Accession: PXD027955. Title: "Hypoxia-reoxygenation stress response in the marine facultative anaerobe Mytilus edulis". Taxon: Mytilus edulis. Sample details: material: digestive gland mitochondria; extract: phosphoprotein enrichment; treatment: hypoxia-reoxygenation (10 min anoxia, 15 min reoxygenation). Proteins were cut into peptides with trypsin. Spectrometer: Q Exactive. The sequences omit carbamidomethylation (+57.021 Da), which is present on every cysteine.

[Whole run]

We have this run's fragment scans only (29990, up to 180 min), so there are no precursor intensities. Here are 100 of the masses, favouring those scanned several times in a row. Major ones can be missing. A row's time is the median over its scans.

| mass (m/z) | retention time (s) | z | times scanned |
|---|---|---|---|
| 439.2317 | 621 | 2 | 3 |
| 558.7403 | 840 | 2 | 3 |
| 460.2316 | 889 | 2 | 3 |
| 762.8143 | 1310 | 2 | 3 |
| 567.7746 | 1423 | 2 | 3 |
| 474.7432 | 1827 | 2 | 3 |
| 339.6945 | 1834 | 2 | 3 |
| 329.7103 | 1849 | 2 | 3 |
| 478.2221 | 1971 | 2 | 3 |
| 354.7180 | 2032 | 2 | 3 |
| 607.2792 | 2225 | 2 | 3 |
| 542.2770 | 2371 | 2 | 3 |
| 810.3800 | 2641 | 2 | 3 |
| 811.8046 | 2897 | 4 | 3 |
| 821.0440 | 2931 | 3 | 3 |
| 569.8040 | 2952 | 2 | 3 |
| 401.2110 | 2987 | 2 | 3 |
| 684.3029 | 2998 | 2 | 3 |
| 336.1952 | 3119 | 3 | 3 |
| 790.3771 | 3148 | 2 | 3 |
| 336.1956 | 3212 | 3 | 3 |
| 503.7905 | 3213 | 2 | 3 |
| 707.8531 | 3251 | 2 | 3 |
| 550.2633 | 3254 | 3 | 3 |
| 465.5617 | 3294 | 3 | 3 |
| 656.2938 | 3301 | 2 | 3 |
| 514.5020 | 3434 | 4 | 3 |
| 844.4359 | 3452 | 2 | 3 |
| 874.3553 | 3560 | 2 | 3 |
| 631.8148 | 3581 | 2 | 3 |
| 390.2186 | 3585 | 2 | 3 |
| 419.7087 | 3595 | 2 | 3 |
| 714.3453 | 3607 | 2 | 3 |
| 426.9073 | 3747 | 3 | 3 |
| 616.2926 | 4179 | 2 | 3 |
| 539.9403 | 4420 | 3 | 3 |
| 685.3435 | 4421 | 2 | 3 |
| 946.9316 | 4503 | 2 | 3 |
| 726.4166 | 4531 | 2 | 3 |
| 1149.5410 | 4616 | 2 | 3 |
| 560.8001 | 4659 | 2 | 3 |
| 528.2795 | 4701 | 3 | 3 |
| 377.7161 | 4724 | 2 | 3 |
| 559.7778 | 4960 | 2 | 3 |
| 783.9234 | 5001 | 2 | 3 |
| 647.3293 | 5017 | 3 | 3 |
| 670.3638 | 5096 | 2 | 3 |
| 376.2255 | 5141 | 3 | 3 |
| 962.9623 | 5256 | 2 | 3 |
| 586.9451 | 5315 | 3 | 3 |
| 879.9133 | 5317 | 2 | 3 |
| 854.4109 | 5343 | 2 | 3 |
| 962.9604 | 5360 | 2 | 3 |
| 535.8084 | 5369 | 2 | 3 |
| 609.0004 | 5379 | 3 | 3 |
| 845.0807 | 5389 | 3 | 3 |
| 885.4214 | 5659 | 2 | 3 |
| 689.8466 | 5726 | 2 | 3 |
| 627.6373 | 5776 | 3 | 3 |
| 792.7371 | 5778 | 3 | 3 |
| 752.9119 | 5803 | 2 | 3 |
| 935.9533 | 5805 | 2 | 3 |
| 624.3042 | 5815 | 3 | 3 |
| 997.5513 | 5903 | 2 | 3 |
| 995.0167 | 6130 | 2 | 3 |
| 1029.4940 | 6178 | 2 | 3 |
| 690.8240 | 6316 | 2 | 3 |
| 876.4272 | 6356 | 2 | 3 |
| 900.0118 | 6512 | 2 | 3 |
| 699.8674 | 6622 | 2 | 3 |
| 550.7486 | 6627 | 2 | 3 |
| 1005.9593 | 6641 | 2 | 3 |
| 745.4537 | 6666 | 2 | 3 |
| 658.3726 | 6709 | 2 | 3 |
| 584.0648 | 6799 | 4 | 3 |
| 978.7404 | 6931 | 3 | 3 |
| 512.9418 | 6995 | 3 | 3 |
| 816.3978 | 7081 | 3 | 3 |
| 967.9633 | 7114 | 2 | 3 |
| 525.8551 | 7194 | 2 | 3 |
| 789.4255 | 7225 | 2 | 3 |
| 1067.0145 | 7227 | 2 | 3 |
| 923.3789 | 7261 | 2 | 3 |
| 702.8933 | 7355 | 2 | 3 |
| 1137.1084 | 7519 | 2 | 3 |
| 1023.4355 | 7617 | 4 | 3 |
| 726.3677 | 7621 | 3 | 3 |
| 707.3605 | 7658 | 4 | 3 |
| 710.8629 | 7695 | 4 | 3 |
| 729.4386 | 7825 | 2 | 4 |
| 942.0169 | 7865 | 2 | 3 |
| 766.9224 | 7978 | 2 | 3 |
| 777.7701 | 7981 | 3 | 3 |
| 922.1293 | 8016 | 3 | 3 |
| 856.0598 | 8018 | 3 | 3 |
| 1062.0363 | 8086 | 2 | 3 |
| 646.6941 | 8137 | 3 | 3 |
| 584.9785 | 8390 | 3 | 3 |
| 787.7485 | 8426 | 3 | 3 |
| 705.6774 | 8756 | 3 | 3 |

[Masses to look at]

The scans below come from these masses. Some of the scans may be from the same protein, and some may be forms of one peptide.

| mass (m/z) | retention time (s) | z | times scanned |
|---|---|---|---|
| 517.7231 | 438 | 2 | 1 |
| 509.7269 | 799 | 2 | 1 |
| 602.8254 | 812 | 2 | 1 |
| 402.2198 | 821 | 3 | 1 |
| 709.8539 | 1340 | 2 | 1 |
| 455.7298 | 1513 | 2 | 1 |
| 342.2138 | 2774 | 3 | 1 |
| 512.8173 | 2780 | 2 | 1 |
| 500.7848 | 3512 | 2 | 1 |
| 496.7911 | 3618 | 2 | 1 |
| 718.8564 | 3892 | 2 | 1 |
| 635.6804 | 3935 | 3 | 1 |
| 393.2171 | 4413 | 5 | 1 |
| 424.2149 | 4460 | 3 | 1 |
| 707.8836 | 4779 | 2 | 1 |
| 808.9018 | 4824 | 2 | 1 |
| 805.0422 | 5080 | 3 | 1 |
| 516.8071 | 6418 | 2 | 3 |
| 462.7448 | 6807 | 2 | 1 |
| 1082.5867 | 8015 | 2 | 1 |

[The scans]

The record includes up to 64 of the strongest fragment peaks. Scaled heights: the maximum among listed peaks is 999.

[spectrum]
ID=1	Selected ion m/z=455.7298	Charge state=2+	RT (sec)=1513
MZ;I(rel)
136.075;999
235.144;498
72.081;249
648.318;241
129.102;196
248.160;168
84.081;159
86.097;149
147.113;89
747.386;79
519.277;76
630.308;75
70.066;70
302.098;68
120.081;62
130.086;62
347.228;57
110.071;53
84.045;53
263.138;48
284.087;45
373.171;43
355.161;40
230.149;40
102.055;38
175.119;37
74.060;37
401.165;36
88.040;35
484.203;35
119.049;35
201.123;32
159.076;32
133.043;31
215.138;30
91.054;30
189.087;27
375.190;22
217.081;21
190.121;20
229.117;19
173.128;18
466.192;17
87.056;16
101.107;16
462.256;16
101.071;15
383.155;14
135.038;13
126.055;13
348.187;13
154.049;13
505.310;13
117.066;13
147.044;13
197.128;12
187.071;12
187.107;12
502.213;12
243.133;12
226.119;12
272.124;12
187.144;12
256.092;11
Candidate: YVEGDVTK, probability 99%
Source protein: T-complex protein 1 subunit theta (MEDL_22322, A0A8S3RFK0)
Ions assigned: imm. V 72.081 | imm. T 74.060 | imm. E-H2O 84.045 | imm. K-NH3 84.081 | imm. D 88.040 | imm. K 101.107 | imm. E 102.055 | y1-H2O+ 129.102 | y1-NH3+ 130.086 | imm. Y 136.075 | y1+ 147.113 | internal EG-CO 159.076 | internal VT-CO 173.128 | internal EG 187.071 | internal VT 201.123 | internal VE 229.117 | y2-H2O+ 230.149 | a2+ 235.144 | y2+ 248.160 | b2+ 263.138 | internal GDV 272.124 | internal EGD-H2O 284.087 | internal EGD 302.098 | y3+ 347.228 | internal GDVT 373.171 | internal VEGD 401.165 | y4+ 462.256 | y5+ 519.277 | y6-H2O+ 630.308 | y6+ 648.318 | y7+ 747.386

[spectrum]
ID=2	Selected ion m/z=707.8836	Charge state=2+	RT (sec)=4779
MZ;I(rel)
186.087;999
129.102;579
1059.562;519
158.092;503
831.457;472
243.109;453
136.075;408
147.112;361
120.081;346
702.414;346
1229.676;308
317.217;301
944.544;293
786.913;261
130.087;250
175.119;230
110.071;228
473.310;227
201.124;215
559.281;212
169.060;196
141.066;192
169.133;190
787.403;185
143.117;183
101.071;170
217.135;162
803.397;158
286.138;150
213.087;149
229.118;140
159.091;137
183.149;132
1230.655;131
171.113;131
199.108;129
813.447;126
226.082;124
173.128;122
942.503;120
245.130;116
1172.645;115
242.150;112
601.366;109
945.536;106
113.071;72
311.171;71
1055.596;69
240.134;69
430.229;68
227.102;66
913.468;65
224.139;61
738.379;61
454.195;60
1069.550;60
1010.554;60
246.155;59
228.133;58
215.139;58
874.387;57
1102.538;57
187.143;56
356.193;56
Candidate: NAGLDIETQGVGIK, probability 99%
Source protein: T-complex protein 1 subunit theta (MEDL_22322, A0A8S3RFK0)
Ions assigned: imm. Q 101.071 | y1-H2O+ 129.102 | y1-NH3+ 130.087 | internal GL-CO 143.117 | y1+ 147.112 | a2+ 158.092 | b2-NH3+ 169.060 | internal GL 171.113 | b2+ 186.087 | internal LD-CO 201.124 | b3-NH3+ 226.082 | internal LD 229.118 | internal AGL 242.150 | b3+ 243.109 | internal GLD 286.138 | y3+ 317.217 | b4+ 356.193 | b5-NH3+ 454.195 | y5+ 473.310 | y6+ 601.366 | y7+ 702.414 | y8-H2O+ 813.447 | y8+ 831.457 | y9+ 944.544 | y10+ 1059.562 | y11+ 1172.645 | y12+ 1229.676

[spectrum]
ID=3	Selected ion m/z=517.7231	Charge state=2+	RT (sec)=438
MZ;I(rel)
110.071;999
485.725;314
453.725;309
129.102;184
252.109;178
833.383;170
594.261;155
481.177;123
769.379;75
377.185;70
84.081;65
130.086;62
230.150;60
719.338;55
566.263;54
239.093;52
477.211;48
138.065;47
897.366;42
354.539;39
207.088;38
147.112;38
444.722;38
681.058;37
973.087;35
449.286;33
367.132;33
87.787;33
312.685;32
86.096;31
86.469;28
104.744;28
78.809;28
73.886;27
Candidate: HNDNIM(ox)M(ox)K, probability 99%
Source protein: PIK3CA_B_D (MEDL_61433, A0A8S3V4B9)
Ions assigned: imm. K-NH3 84.081 | imm. L/I 86.096 | imm. H 110.071 | y1-H2O+ 129.102 | y1-NH3+ 130.086 | y1+ 147.112 | y2-CH4SO+ 230.150 | b2+ 252.109 | b3+ 367.132 | y3-CH4SO+ 377.185 | b4+ 481.177 | p-CH4SO++ 485.725 | a5+ 566.263 | b5+ 594.261 | y6-CH4SO+ 719.338 | y7-CH4SO+ 833.383 | y7+ 897.366

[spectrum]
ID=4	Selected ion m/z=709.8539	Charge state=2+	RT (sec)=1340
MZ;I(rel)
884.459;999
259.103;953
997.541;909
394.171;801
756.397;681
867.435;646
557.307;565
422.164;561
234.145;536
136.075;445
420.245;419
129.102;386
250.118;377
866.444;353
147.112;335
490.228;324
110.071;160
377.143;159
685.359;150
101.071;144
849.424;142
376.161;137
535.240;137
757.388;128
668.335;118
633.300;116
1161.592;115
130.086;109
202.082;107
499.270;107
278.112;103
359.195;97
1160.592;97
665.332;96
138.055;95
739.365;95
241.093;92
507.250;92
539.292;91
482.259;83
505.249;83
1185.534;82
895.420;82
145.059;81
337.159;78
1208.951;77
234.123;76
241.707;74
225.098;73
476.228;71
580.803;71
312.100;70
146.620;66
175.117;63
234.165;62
Candidate: GSNYIQAQHSVSK, probability 99%
Source protein: PIK3CA_B_D (MEDL_61433, A0A8S3V4B9)
Ions assigned: imm. Q 101.071 | imm. H 110.071 | y1-H2O+ 129.102 | y1-NH3+ 130.086 | imm. Y 136.075 | b2+ 145.059 | y1+ 147.112 | internal SN 202.082 | internal HS 225.098 | y2+ 234.145 | b3-H2O+ 241.093 | internal NY-CO 250.118 | b3+ 259.103 | internal NY 278.112 | internal AQH 337.159 | a4+ 394.171 | y4+ 420.245 | b4+ 422.164 | y9++ 499.270 | b10-NH3++ 535.240 | y5-H2O+ 539.292 | y5+ 557.307 | y10++ 580.803 | y6-NH3+ 668.335 | y6+ 685.359 | y7-NH3+ 739.365 | y7+ 756.397 | y8-H2O+ 866.444 | y8-NH3+ 867.435 | y8+ 884.459 | y9+ 997.541 | y10+ 1160.592 | y10+ isotope 1161.592

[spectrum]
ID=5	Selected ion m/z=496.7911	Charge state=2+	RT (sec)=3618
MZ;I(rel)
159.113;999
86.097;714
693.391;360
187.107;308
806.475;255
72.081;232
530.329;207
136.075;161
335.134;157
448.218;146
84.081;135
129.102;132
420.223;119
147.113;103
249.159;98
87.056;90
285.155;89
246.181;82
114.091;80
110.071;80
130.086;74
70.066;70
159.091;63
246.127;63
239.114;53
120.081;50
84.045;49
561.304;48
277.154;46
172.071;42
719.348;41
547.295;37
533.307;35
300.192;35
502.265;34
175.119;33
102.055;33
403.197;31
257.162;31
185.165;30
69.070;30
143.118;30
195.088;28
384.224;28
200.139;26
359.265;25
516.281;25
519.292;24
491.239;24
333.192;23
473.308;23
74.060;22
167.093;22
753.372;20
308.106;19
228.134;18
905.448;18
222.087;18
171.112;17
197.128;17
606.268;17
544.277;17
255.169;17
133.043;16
Candidate: SVIYGNIVK, probability 99%
Source protein: GNA12 (MEDL_1089, A0A8S3PPU4)
Ions assigned: imm. V 72.081 | imm. K-NH3 84.081 | imm. L/I 86.097 | imm. N 87.056 | y1-H2O+ 129.102 | y1-NH3+ 130.086 | imm. Y 136.075 | y1+ 147.113 | a2+ 159.113 | internal GN 172.071 | b2+ 187.107 | internal NI-CO 200.139 | internal NI 228.134 | y2+ 246.181 | internal IY-CO 249.159 | internal IY 277.154 | internal GNI 285.155 | b3+ 300.192 | internal YGN 335.134 | y3+ 359.265 | internal GNIV 384.224 | internal IYGN 448.218 | y4+ 473.308 | b5-H2O+ 502.265 | y5+ 530.329 | y6+ 693.391 | y7+ 806.475

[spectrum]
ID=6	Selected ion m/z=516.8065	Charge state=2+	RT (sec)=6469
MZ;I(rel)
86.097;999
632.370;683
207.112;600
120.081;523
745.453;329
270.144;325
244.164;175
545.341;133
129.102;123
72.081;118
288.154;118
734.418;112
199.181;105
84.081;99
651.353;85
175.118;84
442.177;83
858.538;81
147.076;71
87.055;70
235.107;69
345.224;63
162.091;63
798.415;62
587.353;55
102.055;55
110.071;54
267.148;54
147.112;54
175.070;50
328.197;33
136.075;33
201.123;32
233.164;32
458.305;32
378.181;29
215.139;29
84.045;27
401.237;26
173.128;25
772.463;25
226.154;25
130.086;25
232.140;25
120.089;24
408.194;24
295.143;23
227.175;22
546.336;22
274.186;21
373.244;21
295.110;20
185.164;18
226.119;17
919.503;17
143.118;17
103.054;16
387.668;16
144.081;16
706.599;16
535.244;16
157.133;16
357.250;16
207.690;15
Candidate: SSLISSILGR, probability 99%
Source protein: ATP-binding cassette sub-family C member 5 (MEDL_24321, A0A8S3RPR9)
Ions assigned: imm. L/I 86.097 | a2+ 147.076 | internal SL-CO 173.128 | b2+ 175.070 | y1+ 175.118 | internal LI-CO 199.181 | internal SL 201.123 | internal LI 227.175 | y2+ 232.140 | b3-H2O+ 270.144 | b3+ 288.154 | y3-NH3+ 328.197 | y3+ 345.224 | a4+ 373.244 | b4+ 401.237 | y4+ 458.305 | y5+ 545.341 | y6+ 632.370 | y7+ 745.453 | y8+ 858.538

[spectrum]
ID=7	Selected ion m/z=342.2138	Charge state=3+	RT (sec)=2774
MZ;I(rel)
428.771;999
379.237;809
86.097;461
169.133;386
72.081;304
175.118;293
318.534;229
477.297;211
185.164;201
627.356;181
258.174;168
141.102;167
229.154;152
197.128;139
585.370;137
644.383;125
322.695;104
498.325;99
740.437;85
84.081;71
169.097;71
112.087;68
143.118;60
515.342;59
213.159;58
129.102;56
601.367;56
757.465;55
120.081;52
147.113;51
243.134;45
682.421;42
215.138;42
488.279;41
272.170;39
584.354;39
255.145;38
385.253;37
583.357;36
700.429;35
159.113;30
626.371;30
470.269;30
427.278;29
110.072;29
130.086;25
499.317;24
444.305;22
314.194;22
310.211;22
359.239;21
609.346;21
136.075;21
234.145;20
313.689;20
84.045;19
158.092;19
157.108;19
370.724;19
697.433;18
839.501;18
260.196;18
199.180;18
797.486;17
Candidate: APVIEALRR, probability 99%
Source protein: RP-L10e (MEDL_14295, A0A8S3QUV2)
Ions assigned: imm. V 72.081 | imm. E-H2O 84.045 | imm. L/I 86.097 | imm. R-NH3 112.087 | a2+ 141.102 | y1-H2O+ 157.108 | y1-NH3+ 158.092 | b2+ 169.097 | internal PV-CO 169.133 | y1+ 175.118 | internal VI-CO 185.164 | internal PV 197.128 | internal VI 213.159 | internal IE-CO 215.138 | internal IE 243.134 | y4++ 258.174 | internal PVI 310.211 | y5-H2O++ 313.689 | y2-NH3+ 314.194 | y8+++ 318.534 | y5++ 322.695 | y6-NH3++ 370.724 | y6++ 379.237 | y3-NH3+ 427.278 | y7++ 428.771 | y3+ 444.305 | internal EALR 470.269 | y8++ 477.297 | y4+ 515.342 | y5-H2O+ 626.371 | y5-NH3+ 627.356 | y5+ 644.383 | y6-NH3+ 740.437 | y6+ 757.465 | y7-NH3+ 839.501

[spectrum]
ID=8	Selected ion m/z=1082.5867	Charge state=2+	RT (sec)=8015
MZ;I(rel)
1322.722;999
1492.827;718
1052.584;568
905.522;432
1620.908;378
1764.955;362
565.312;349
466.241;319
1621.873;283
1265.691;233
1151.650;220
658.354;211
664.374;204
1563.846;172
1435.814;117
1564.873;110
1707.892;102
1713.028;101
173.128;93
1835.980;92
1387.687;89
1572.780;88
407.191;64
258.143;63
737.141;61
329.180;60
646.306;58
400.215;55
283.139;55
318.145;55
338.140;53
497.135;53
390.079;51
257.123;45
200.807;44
Candidate: TVGAAGSGAGIGNVFGALVVGYAR, probability 90%
Source protein: ATPase protein 9 (MEDL_25008, A0A8S3RS49)
Ions assigned: a2+ 173.128 | internal GAAG 257.123 | b3+ 258.143 | b4+ 329.180 | b5+ 400.215 | y4+ 466.241 | y5+ 565.312 | y6+ 664.374 | y9+ 905.522 | y10+ 1052.584 | y11+ 1151.650 | y12+ 1265.691 | y13+ 1322.722 | b17+ 1387.687 | y14+ 1435.814 | y15+ 1492.827 | y16+ 1563.846 | y17+ 1620.908 | y18+ 1707.892 | y19+ 1764.955 | y20+ 1835.980

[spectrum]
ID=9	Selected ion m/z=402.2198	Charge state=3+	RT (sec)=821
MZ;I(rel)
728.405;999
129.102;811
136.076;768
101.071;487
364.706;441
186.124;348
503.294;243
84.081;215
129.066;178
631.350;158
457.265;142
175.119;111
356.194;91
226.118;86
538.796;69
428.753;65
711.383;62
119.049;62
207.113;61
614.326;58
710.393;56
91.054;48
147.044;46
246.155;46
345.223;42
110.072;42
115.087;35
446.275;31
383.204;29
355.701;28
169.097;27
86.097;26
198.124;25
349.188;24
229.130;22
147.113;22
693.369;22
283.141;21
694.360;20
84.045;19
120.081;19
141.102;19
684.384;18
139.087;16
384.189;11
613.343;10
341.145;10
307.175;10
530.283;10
Candidate: GAYGKPQGTVAR, probability 99%
Source protein: RP-L10e (MEDL_14295, A0A8S3QUV2)
Ions assigned: imm. Q-NH3 84.045 | imm. K-NH3 84.081 | a2+ 101.071 | b2+ 129.066 | imm. Y 136.076 | y1+ 175.119 | internal GK 186.124 | internal PQ-CO 198.124 | internal PQ 226.118 | y2-NH3+ 229.130 | y2+ 246.155 | internal PQG 283.141 | y6-H2O++ 307.175 | y3+ 345.223 | internal YGK 349.188 | y7-H2O++ 355.701 | y7-NH3++ 356.194 | y7++ 364.706 | internal PQGT 384.189 | y8++ 428.753 | y4+ 446.275 | y9++ 457.265 | y5+ 503.294 | y10-NH3++ 530.283 | y10++ 538.796 | y6-H2O+ 613.343 | y6-NH3+ 614.326 | y6+ 631.350 | y7-H2O+ 710.393 | y7-NH3+ 711.383 | y7+ 728.405

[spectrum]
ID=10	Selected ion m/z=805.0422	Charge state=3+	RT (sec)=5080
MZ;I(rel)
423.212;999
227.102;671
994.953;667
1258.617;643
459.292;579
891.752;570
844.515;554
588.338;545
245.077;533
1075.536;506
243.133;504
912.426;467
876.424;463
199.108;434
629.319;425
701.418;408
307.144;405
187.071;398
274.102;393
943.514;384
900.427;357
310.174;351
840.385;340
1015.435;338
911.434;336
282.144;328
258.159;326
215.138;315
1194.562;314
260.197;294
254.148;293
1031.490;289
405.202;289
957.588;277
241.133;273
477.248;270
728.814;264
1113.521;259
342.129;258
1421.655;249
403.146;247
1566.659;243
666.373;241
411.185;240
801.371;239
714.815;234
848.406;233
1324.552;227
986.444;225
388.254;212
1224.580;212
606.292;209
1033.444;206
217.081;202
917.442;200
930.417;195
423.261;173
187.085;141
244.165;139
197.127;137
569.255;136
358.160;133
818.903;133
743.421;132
Candidate: SADELM(ox)NYSKGEENQIEAQIK, probability 99%
Source protein: T-complex protein 1 subunit theta (MEDL_22322, A0A8S3RFK0)
Ions assigned: y2+ 260.197 | b3+ 274.102 | internal DEL 358.160 | y3+ 388.254 | b4+ 403.146 | y4+ 459.292 | b10-H2O++ 569.255 | y5+ 588.338 | y6+ 701.418 | y14++ 818.903 | y8+ 943.514 | y11+ 1258.617 | b12-NH3+ 1324.552 | b14-H2O+ 1566.659

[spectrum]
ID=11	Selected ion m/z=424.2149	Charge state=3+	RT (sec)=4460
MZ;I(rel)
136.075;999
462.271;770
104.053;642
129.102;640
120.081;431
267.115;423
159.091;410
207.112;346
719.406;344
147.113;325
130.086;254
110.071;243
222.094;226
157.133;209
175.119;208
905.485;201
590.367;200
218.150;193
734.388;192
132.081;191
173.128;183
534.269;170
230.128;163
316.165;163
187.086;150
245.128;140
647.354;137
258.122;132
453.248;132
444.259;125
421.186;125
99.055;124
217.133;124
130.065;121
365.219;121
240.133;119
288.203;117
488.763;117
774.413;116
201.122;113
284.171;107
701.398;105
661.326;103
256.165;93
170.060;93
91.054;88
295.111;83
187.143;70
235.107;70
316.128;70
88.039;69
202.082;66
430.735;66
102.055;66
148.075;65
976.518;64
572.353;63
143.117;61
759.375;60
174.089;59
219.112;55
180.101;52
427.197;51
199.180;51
Candidate: MYAWEKPFAK, probability 99%
Source protein: ATP-binding cassette sub-family C member 5 (MEDL_24321, A0A8S3RPR9)
Ions assigned: imm. E 102.055 | imm. M 104.053 | imm. F 120.081 | y1-H2O+ 129.102 | y1-NH3+ 130.086 | imm. Y 136.075 | y1+ 147.113 | imm. W 159.091 | y2-NH3+ 201.122 | internal YA-CO 207.112 | internal PF-CO 217.133 | y2+ 218.150 | internal FA 219.112 | internal AW-CO 230.128 | internal YA 235.107 | internal PF 245.128 | internal AW 258.122 | a2+ 267.115 | b2+ 295.111 | internal WE 316.128 | internal PFA 316.165 | y3+ 365.219 | internal YAW 421.186 | y4-H2O+ 444.259 | y7++ 453.248 | y4+ 462.271 | y8++ 488.763 | y5+ 590.367 | y6-H2O+ 701.398 | y6+ 719.406 | y7+ 905.485 | y8+ 976.518

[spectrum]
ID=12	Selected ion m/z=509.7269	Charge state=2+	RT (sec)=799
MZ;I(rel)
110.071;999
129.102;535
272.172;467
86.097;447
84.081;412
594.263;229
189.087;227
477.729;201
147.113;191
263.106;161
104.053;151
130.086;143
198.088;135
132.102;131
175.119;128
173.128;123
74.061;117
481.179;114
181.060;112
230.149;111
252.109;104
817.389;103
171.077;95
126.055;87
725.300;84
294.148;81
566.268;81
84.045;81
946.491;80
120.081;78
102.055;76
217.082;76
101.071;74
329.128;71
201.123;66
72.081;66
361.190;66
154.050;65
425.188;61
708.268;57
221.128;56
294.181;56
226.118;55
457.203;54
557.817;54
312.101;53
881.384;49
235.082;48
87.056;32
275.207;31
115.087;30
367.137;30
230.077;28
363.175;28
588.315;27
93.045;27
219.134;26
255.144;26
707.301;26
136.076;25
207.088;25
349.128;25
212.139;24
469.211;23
Relative to scan 3, this peptide measures about 15.99 Da lighter. Recurring here: scan 3's b2+, b3+, b4+, b5+ and y1+. Moved by the same mass: scan 3's y7+ to 881.384.
Candidate: HNDNIMM(ox)K, probability 99%
Source protein: PIK3CA_B_D (MEDL_61433, A0A8S3V4B9)
Ions assigned: imm. K-NH3 84.081 | imm. L/I 86.097 | imm. N 87.056 | imm. M 104.053 | imm. H 110.071 | y1-H2O+ 129.102 | y1-NH3+ 130.086 | y1+ 147.113 | y2-CH4SO+ 230.149 | b2-NH3+ 235.082 | b2+ 252.109 | y2+ 294.148 | b3-H2O+ 349.128 | y3-CH4SO+ 361.190 | b3+ 367.137 | y3+ 425.188 | internal NDNI 457.203 | p-CH4SO++ 477.729 | b4+ 481.179 | a5+ 566.268 | y5-CH4SO+ 588.315 | b5+ 594.263 | b6+ 725.300 | y7-CH4SO+ 817.389 | y7+ 881.384

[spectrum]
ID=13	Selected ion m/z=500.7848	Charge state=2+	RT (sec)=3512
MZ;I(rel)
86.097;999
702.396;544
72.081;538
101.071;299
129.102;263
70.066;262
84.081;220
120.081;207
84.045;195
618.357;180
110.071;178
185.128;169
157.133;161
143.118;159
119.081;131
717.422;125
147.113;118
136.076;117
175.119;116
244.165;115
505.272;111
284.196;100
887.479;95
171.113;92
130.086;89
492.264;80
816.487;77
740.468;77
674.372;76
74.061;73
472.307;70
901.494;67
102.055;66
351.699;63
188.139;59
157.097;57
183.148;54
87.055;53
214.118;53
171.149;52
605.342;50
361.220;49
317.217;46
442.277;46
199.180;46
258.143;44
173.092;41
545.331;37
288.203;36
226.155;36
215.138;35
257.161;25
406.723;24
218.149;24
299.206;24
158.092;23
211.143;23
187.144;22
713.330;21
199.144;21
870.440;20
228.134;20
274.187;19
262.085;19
Candidate: IGQPLMSVR, probability 99%
Source protein: RP-L10e (MEDL_14295, A0A8S3QUV2)
Ions assigned: imm. P 70.066 | imm. V 72.081 | imm. Q-NH3 84.045 | imm. L/I 86.097 | imm. Q 101.071 | a2+ 143.118 | y1-NH3+ 158.092 | b2+ 171.113 | y1+ 175.119 | internal PL-CO 183.148 | internal PL 211.143 | y2-NH3+ 257.161 | y2+ 274.187 | y6++ 351.699 | y3+ 361.220 | y7-H2O++ 406.723 | y4+ 492.264 | y5+ 605.342 | y6+ 702.396 | y8-NH3+ 870.440 | y8+ 887.479
Probable co-eluting peptide: AIVVITATGR [z=2] - b2+ 185.128 | b3+ 284.196 | y5+ 505.272 | y6+ 618.357 | y7+ 717.422

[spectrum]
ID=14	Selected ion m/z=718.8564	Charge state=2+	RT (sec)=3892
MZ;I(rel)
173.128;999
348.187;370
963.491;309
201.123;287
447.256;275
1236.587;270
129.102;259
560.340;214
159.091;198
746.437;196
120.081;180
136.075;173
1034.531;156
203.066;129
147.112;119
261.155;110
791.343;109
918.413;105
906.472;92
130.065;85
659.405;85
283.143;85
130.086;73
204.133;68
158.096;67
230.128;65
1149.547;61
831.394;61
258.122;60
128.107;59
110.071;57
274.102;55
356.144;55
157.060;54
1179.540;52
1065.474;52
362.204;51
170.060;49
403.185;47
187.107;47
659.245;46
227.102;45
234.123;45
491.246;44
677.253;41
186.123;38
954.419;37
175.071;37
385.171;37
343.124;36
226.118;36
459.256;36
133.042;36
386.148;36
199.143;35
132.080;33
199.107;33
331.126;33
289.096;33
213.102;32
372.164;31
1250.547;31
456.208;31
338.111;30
Candidate: SISDAGCSVIVSGGK, probability 99%
Source protein: T-complex protein 1 subunit theta (MEDL_22322, A0A8S3RFK0)
Ions assigned: y1-H2O+ 129.102 | y1-NH3+ 130.086 | imm. C(cam) 133.042 | y1+ 147.112 | a2+ 173.128 | internal SD-CO 175.071 | y2-H2O+ 186.123 | y2-NH3+ 187.107 | b2+ 201.123 | internal SD 203.066 | y2+ 204.133 | y3+ 261.155 | internal SDA 274.102 | internal AGC 289.096 | internal SDAG 331.126 | y4+ 348.187 | b4-H2O+ 385.171 | b4+ 403.185 | y5+ 447.256 | b5-H2O+ 456.208 | y6+ 560.340 | y7+ 659.405 | y8+ 746.437 | y9+ 906.472 | y10+ 963.491 | y11+ 1034.531 | y12+ 1149.547 | y13+ 1236.587

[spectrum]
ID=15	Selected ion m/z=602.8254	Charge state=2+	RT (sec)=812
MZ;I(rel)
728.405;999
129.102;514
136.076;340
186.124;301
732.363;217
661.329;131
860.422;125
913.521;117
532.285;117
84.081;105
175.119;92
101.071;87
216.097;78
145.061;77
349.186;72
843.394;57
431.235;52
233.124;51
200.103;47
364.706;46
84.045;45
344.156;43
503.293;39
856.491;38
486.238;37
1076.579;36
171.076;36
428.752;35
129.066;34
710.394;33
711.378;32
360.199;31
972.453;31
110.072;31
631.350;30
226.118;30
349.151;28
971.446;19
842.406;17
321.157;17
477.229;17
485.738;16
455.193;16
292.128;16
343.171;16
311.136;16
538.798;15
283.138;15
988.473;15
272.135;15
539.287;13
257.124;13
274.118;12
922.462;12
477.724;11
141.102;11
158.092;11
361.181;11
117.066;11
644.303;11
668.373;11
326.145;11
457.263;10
Same neutral mass as scan 9, in a different charge state and at about the same time. The peaks in common include scan 9's y1+, y5+, y6+, y7+, y7++, y8++, y9++ and y10++.
Candidate: GAYGKPQGTVAR, probability 99%
Source protein: RP-L10e (MEDL_14295, A0A8S3QUV2)
Ions assigned: imm. Q-NH3 84.045 | imm. K-NH3 84.081 | a2+ 101.071 | b2+ 129.066 | imm. Y 136.076 | y1-NH3+ 158.092 | y1+ 175.119 | internal GK 186.124 | internal PQ 226.118 | b3-H2O+ 274.118 | internal PQG 283.138 | b3+ 292.128 | a4+ 321.157 | b7-NH3++ 343.171 | b4+ 349.151 | internal YGK 349.186 | y7++ 364.706 | y8++ 428.752 | y9++ 457.263 | y5+ 503.293 | y10++ 538.798 | y6+ 631.350 | y7-H2O+ 710.394 | y7-NH3+ 711.378 | y7+ 728.405 | b9-H2O+ 842.406 | b9-NH3+ 843.394 | y8+ 856.491 | b9+ 860.422 | y9+ 913.521 | y10+ 1076.579

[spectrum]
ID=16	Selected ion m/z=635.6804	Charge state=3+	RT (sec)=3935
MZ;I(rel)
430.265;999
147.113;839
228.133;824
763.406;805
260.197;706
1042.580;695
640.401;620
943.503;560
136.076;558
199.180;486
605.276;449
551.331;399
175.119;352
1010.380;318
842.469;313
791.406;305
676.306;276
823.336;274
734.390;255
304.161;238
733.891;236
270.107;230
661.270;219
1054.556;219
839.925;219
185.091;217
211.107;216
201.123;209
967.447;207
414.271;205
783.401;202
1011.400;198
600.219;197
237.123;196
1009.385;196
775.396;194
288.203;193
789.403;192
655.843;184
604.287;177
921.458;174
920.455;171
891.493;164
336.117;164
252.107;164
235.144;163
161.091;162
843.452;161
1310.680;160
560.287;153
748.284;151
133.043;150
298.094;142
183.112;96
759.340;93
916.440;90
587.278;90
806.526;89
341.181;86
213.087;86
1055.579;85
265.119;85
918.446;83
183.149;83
Candidate: LIPDGVGAQYKPDHGPLK, probability 99%
Source protein: RP-L10e (MEDL_14295, A0A8S3QUV2)
Ions assigned: imm. Y 136.076 | y1+ 147.113 | a2+ 199.180 | internal VGA 228.133 | y2+ 260.197 | internal PDG 270.107 | internal KPD 341.181 | y4+ 414.271 | y5+ 551.331 | y16+++ 560.287 | y12++ 655.843 | y14++ 733.891 | y14++ isotope 734.390 | y7+ 763.406 | y15++ 791.406 | y16++ 839.925 | y8+ 891.493 | y9+ 1054.556 | y12+ 1310.680
Probable co-eluting peptide: TSCHNFFDIK [z=2] - b5+ 600.219 | y6+ 783.401 | y7+ 920.455 | b8+ 1009.385

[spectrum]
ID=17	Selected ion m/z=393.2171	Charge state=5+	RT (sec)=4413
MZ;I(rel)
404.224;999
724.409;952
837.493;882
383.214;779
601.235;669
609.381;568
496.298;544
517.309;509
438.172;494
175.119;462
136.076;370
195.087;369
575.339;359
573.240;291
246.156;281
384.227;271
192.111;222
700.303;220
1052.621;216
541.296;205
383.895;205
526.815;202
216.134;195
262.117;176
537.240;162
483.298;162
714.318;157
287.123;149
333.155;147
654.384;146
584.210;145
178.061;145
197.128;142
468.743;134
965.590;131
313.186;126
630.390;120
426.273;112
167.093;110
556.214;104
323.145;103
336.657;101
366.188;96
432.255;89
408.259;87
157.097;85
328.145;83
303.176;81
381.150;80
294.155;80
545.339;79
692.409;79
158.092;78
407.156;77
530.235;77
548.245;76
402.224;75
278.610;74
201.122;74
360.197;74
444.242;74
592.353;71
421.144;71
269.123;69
Candidate: VGHQDYIPSKLDILHAR, probability 99%
Source protein: GNA12 (MEDL_1089, A0A8S3PPU4)
Ions assigned: imm. Y 136.076 | b2+ 157.097 | y1-NH3+ 158.092 | internal GH-CO 167.093 | y1+ 175.119 | y3++ 192.111 | internal GH 195.087 | internal SK 216.134 | y2+ 246.156 | b5++ 269.123 | b3+ 294.155 | internal PSK 313.186 | internal GHQ 323.145 | y3-NH3+ 366.188 | internal HQD 381.150 | y3+ 383.214 | y10+++ 383.895 | y10+++ isotope 384.227 | internal QDY 407.156 | internal IPSK 426.273 | internal GHQD 438.172 | internal SKLD 444.242 | y8++ 483.298 | y4+ 496.298 | y9++ 526.815 | b5+ 537.240 | internal PSKLD 541.296 | y10++ 575.339 | y5-NH3+ 592.353 | y5+ 609.381 | internal PSKLDI 654.384 | b6+ 700.303 | y6+ 724.409 | y7+ 837.493 | y8+ 965.590 | y9+ 1052.621

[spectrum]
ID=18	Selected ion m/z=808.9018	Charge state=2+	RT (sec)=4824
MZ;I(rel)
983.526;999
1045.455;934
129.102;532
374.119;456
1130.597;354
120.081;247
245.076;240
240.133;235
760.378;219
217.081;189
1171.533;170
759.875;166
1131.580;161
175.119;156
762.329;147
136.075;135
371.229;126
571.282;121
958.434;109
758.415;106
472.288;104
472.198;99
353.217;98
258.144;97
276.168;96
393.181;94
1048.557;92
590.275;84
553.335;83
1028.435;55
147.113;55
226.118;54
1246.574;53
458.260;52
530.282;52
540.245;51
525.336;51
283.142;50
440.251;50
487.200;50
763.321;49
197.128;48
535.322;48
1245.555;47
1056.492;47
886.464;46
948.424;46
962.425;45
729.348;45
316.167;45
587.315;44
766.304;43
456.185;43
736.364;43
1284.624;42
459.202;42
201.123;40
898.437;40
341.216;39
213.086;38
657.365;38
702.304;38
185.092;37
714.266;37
Candidate: EKLSIPWGDEENAK selected as M+1, probability 99%
Source protein: GNA12 (MEDL_1089, A0A8S3PPU4)
Ions assigned: y1-H2O+ 129.102 | y1+ 147.113 | y2-NH3+ 201.123 | b2-H2O+ 240.133 | b2+ 258.144 | b3-H2O+ 353.217 | b3+ 371.229 | internal DEE 374.119 | b4-H2O+ 440.251 | internal PWGD 456.185 | b4+ 458.260 | b5-H2O+ 553.335 | y5+ 590.275 | internal PWGDEE 714.266 | y7+ 762.329 | y9-NH3+ 1028.435 | y9+ 1045.455 | y11+ 1245.555 | b11+ 1284.624

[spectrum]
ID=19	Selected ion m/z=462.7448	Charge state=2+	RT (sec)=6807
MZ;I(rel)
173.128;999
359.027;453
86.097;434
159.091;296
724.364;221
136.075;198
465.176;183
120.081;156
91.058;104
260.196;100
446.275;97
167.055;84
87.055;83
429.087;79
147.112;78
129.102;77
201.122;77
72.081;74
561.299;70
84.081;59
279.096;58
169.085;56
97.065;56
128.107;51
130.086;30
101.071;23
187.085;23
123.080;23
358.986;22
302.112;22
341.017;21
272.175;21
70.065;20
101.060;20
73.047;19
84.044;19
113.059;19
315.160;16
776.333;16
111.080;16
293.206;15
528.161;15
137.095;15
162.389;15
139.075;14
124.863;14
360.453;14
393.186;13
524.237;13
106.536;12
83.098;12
Candidate: SLYDWLK, probability 99%
Source protein: PIK3CA_B_D (MEDL_61433, A0A8S3V4B9)
Ions assigned: imm. K-NH3 84.081 | imm. L/I 86.097 | y1-H2O+ 129.102 | y1-NH3+ 130.086 | imm. Y 136.075 | y1+ 147.112 | imm. W 159.091 | a2+ 173.128 | b2+ 201.122 | y2+ 260.196 | internal YD 279.096 | internal DW 302.112 | y3+ 446.275 | internal YDW 465.176 | y4+ 561.299 | y5+ 724.364

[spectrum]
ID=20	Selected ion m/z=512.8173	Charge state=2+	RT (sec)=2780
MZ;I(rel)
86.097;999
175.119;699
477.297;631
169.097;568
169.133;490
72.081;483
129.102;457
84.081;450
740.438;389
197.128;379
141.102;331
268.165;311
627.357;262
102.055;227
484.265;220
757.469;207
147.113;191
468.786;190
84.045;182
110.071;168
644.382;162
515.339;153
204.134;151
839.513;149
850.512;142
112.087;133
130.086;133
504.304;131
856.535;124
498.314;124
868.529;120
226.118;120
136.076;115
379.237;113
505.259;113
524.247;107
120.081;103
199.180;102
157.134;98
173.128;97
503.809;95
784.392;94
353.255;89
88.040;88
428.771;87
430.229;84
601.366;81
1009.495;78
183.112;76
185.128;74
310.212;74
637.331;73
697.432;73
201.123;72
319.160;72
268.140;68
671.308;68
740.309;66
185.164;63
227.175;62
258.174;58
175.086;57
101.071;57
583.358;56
Same neutral mass as scan 7, in a different charge state and at about the same time. Shared peaks include scan 7's y1+, y4+, y4++, y5+, y6+, y6++, y7++ and y8++.
Candidate: APVIEALRR, probability 99%
Source protein: RP-L10e (MEDL_14295, A0A8S3QUV2)
Ions assigned: imm. V 72.081 | imm. E-H2O 84.045 | imm. L/I 86.097 | imm. E 102.055 | imm. R-NH3 112.087 | a2+ 141.102 | internal AL-CO 157.134 | b2+ 169.097 | internal PV-CO 169.133 | y1+ 175.119 | internal AL 185.128 | internal PV 197.128 | y4++ 258.174 | b3+ 268.165 | internal PVI 310.212 | y6++ 379.237 | y7++ 428.771 | y8-NH3++ 468.786 | y8++ 477.297 | y4-NH3+ 498.314 | p-H2O++ 503.809 | p-NH3++ 504.304 | y4+ 515.339 | y5-NH3+ 627.357 | y5+ 644.382 | y6-NH3+ 740.438 | y6+ 757.469 | y7-NH3+ 839.513 | b8+ 850.512 | y7+ 856.535

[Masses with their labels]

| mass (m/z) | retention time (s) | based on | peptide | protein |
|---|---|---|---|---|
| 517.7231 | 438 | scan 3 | HNDNIM(ox)M(ox)K | PIK3CA_B_D (A0A8S3V4B9) |
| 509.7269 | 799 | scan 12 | HNDNIMM(ox)K | PIK3CA_B_D (A0A8S3V4B9) |
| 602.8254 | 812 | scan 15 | GAYGKPQGTVAR | RP-L10e (A0A8S3QUV2) |
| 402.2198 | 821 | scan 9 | GAYGKPQGTVAR | RP-L10e (A0A8S3QUV2) |
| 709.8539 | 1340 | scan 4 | GSNYIQAQHSVSK | PIK3CA_B_D (A0A8S3V4B9) |
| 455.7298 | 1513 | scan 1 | YVEGDVTK | T-complex protein 1 subunit theta (A0A8S3RFK0) |
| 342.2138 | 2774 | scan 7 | APVIEALRR | RP-L10e (A0A8S3QUV2) |
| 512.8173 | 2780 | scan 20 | APVIEALRR | RP-L10e (A0A8S3QUV2) |
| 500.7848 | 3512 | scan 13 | IGQPLMSVR | RP-L10e (A0A8S3QUV2) |
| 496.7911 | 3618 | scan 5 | SVIYGNIVK | GNA12 (A0A8S3PPU4) |
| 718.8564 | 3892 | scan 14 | SISDAGCSVIVSGGK | T-complex protein 1 subunit theta (A0A8S3RFK0) |
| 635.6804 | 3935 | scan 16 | LIPDGVGAQYKPDHGPLK | RP-L10e (A0A8S3QUV2) |
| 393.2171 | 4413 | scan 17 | VGHQDYIPSKLDILHAR | GNA12 (A0A8S3PPU4) |
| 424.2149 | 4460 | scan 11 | MYAWEKPFAK | ATP-binding cassette sub-family C member 5 (A0A8S3RPR9) |
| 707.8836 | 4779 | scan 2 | NAGLDIETQGVGIK | T-complex protein 1 subunit theta (A0A8S3RFK0) |
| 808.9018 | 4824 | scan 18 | EKLSIPWGDEENAK selected as M+1 | GNA12 (A0A8S3PPU4) |
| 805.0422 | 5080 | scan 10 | SADELM(ox)NYSKGEENQIEAQIK | T-complex protein 1 subunit theta (A0A8S3RFK0) |
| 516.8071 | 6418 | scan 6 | SSLISSILGR | ATP-binding cassette sub-family C member 5 (A0A8S3RPR9) |
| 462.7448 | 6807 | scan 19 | SLYDWLK | PIK3CA_B_D (A0A8S3V4B9) |
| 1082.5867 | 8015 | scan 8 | TVGAAGSGAGIGNVFGALVVGYAR | ATPase protein 9 (A0A8S3RS49) |

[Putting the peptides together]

- Scans 1, 2, 10 and 14: 4 peptides of T-complex protein 1 subunit theta (MEDL_22322, A0A8S3RFK0). These scans cover residues 211-218, 246-281 and 462-475 of its 529 residues.
- Scans 3, 4, 12 and 19: 3 peptides of PIK3CA_B_D (MEDL_61433, A0A8S3V4B9). These scans cover residues 127-139, 895-901 and 937-944 of its 1081 residues.
- Scans 5, 17 and 18: 3 peptides of GNA12 (MEDL_1089, A0A8S3PPU4). These scans cover residues 76-84, 94-107 and 168-184 of its 288 residues.
- Scans 6 and 11: 2 peptides of ATP-binding cassette sub-family C member 5 (MEDL_24321, A0A8S3RPR9). These scans cover residues 1618-1627 and 1836-1845 of its 2606 residues.
- Scans 7, 9, 13, 15, 16 and 20: 4 peptides of RP-L10e (MEDL_14295, A0A8S3QUV2). These scans cover residues 117-128, 131-139, 146-154 and 190-207 of its 213 residues.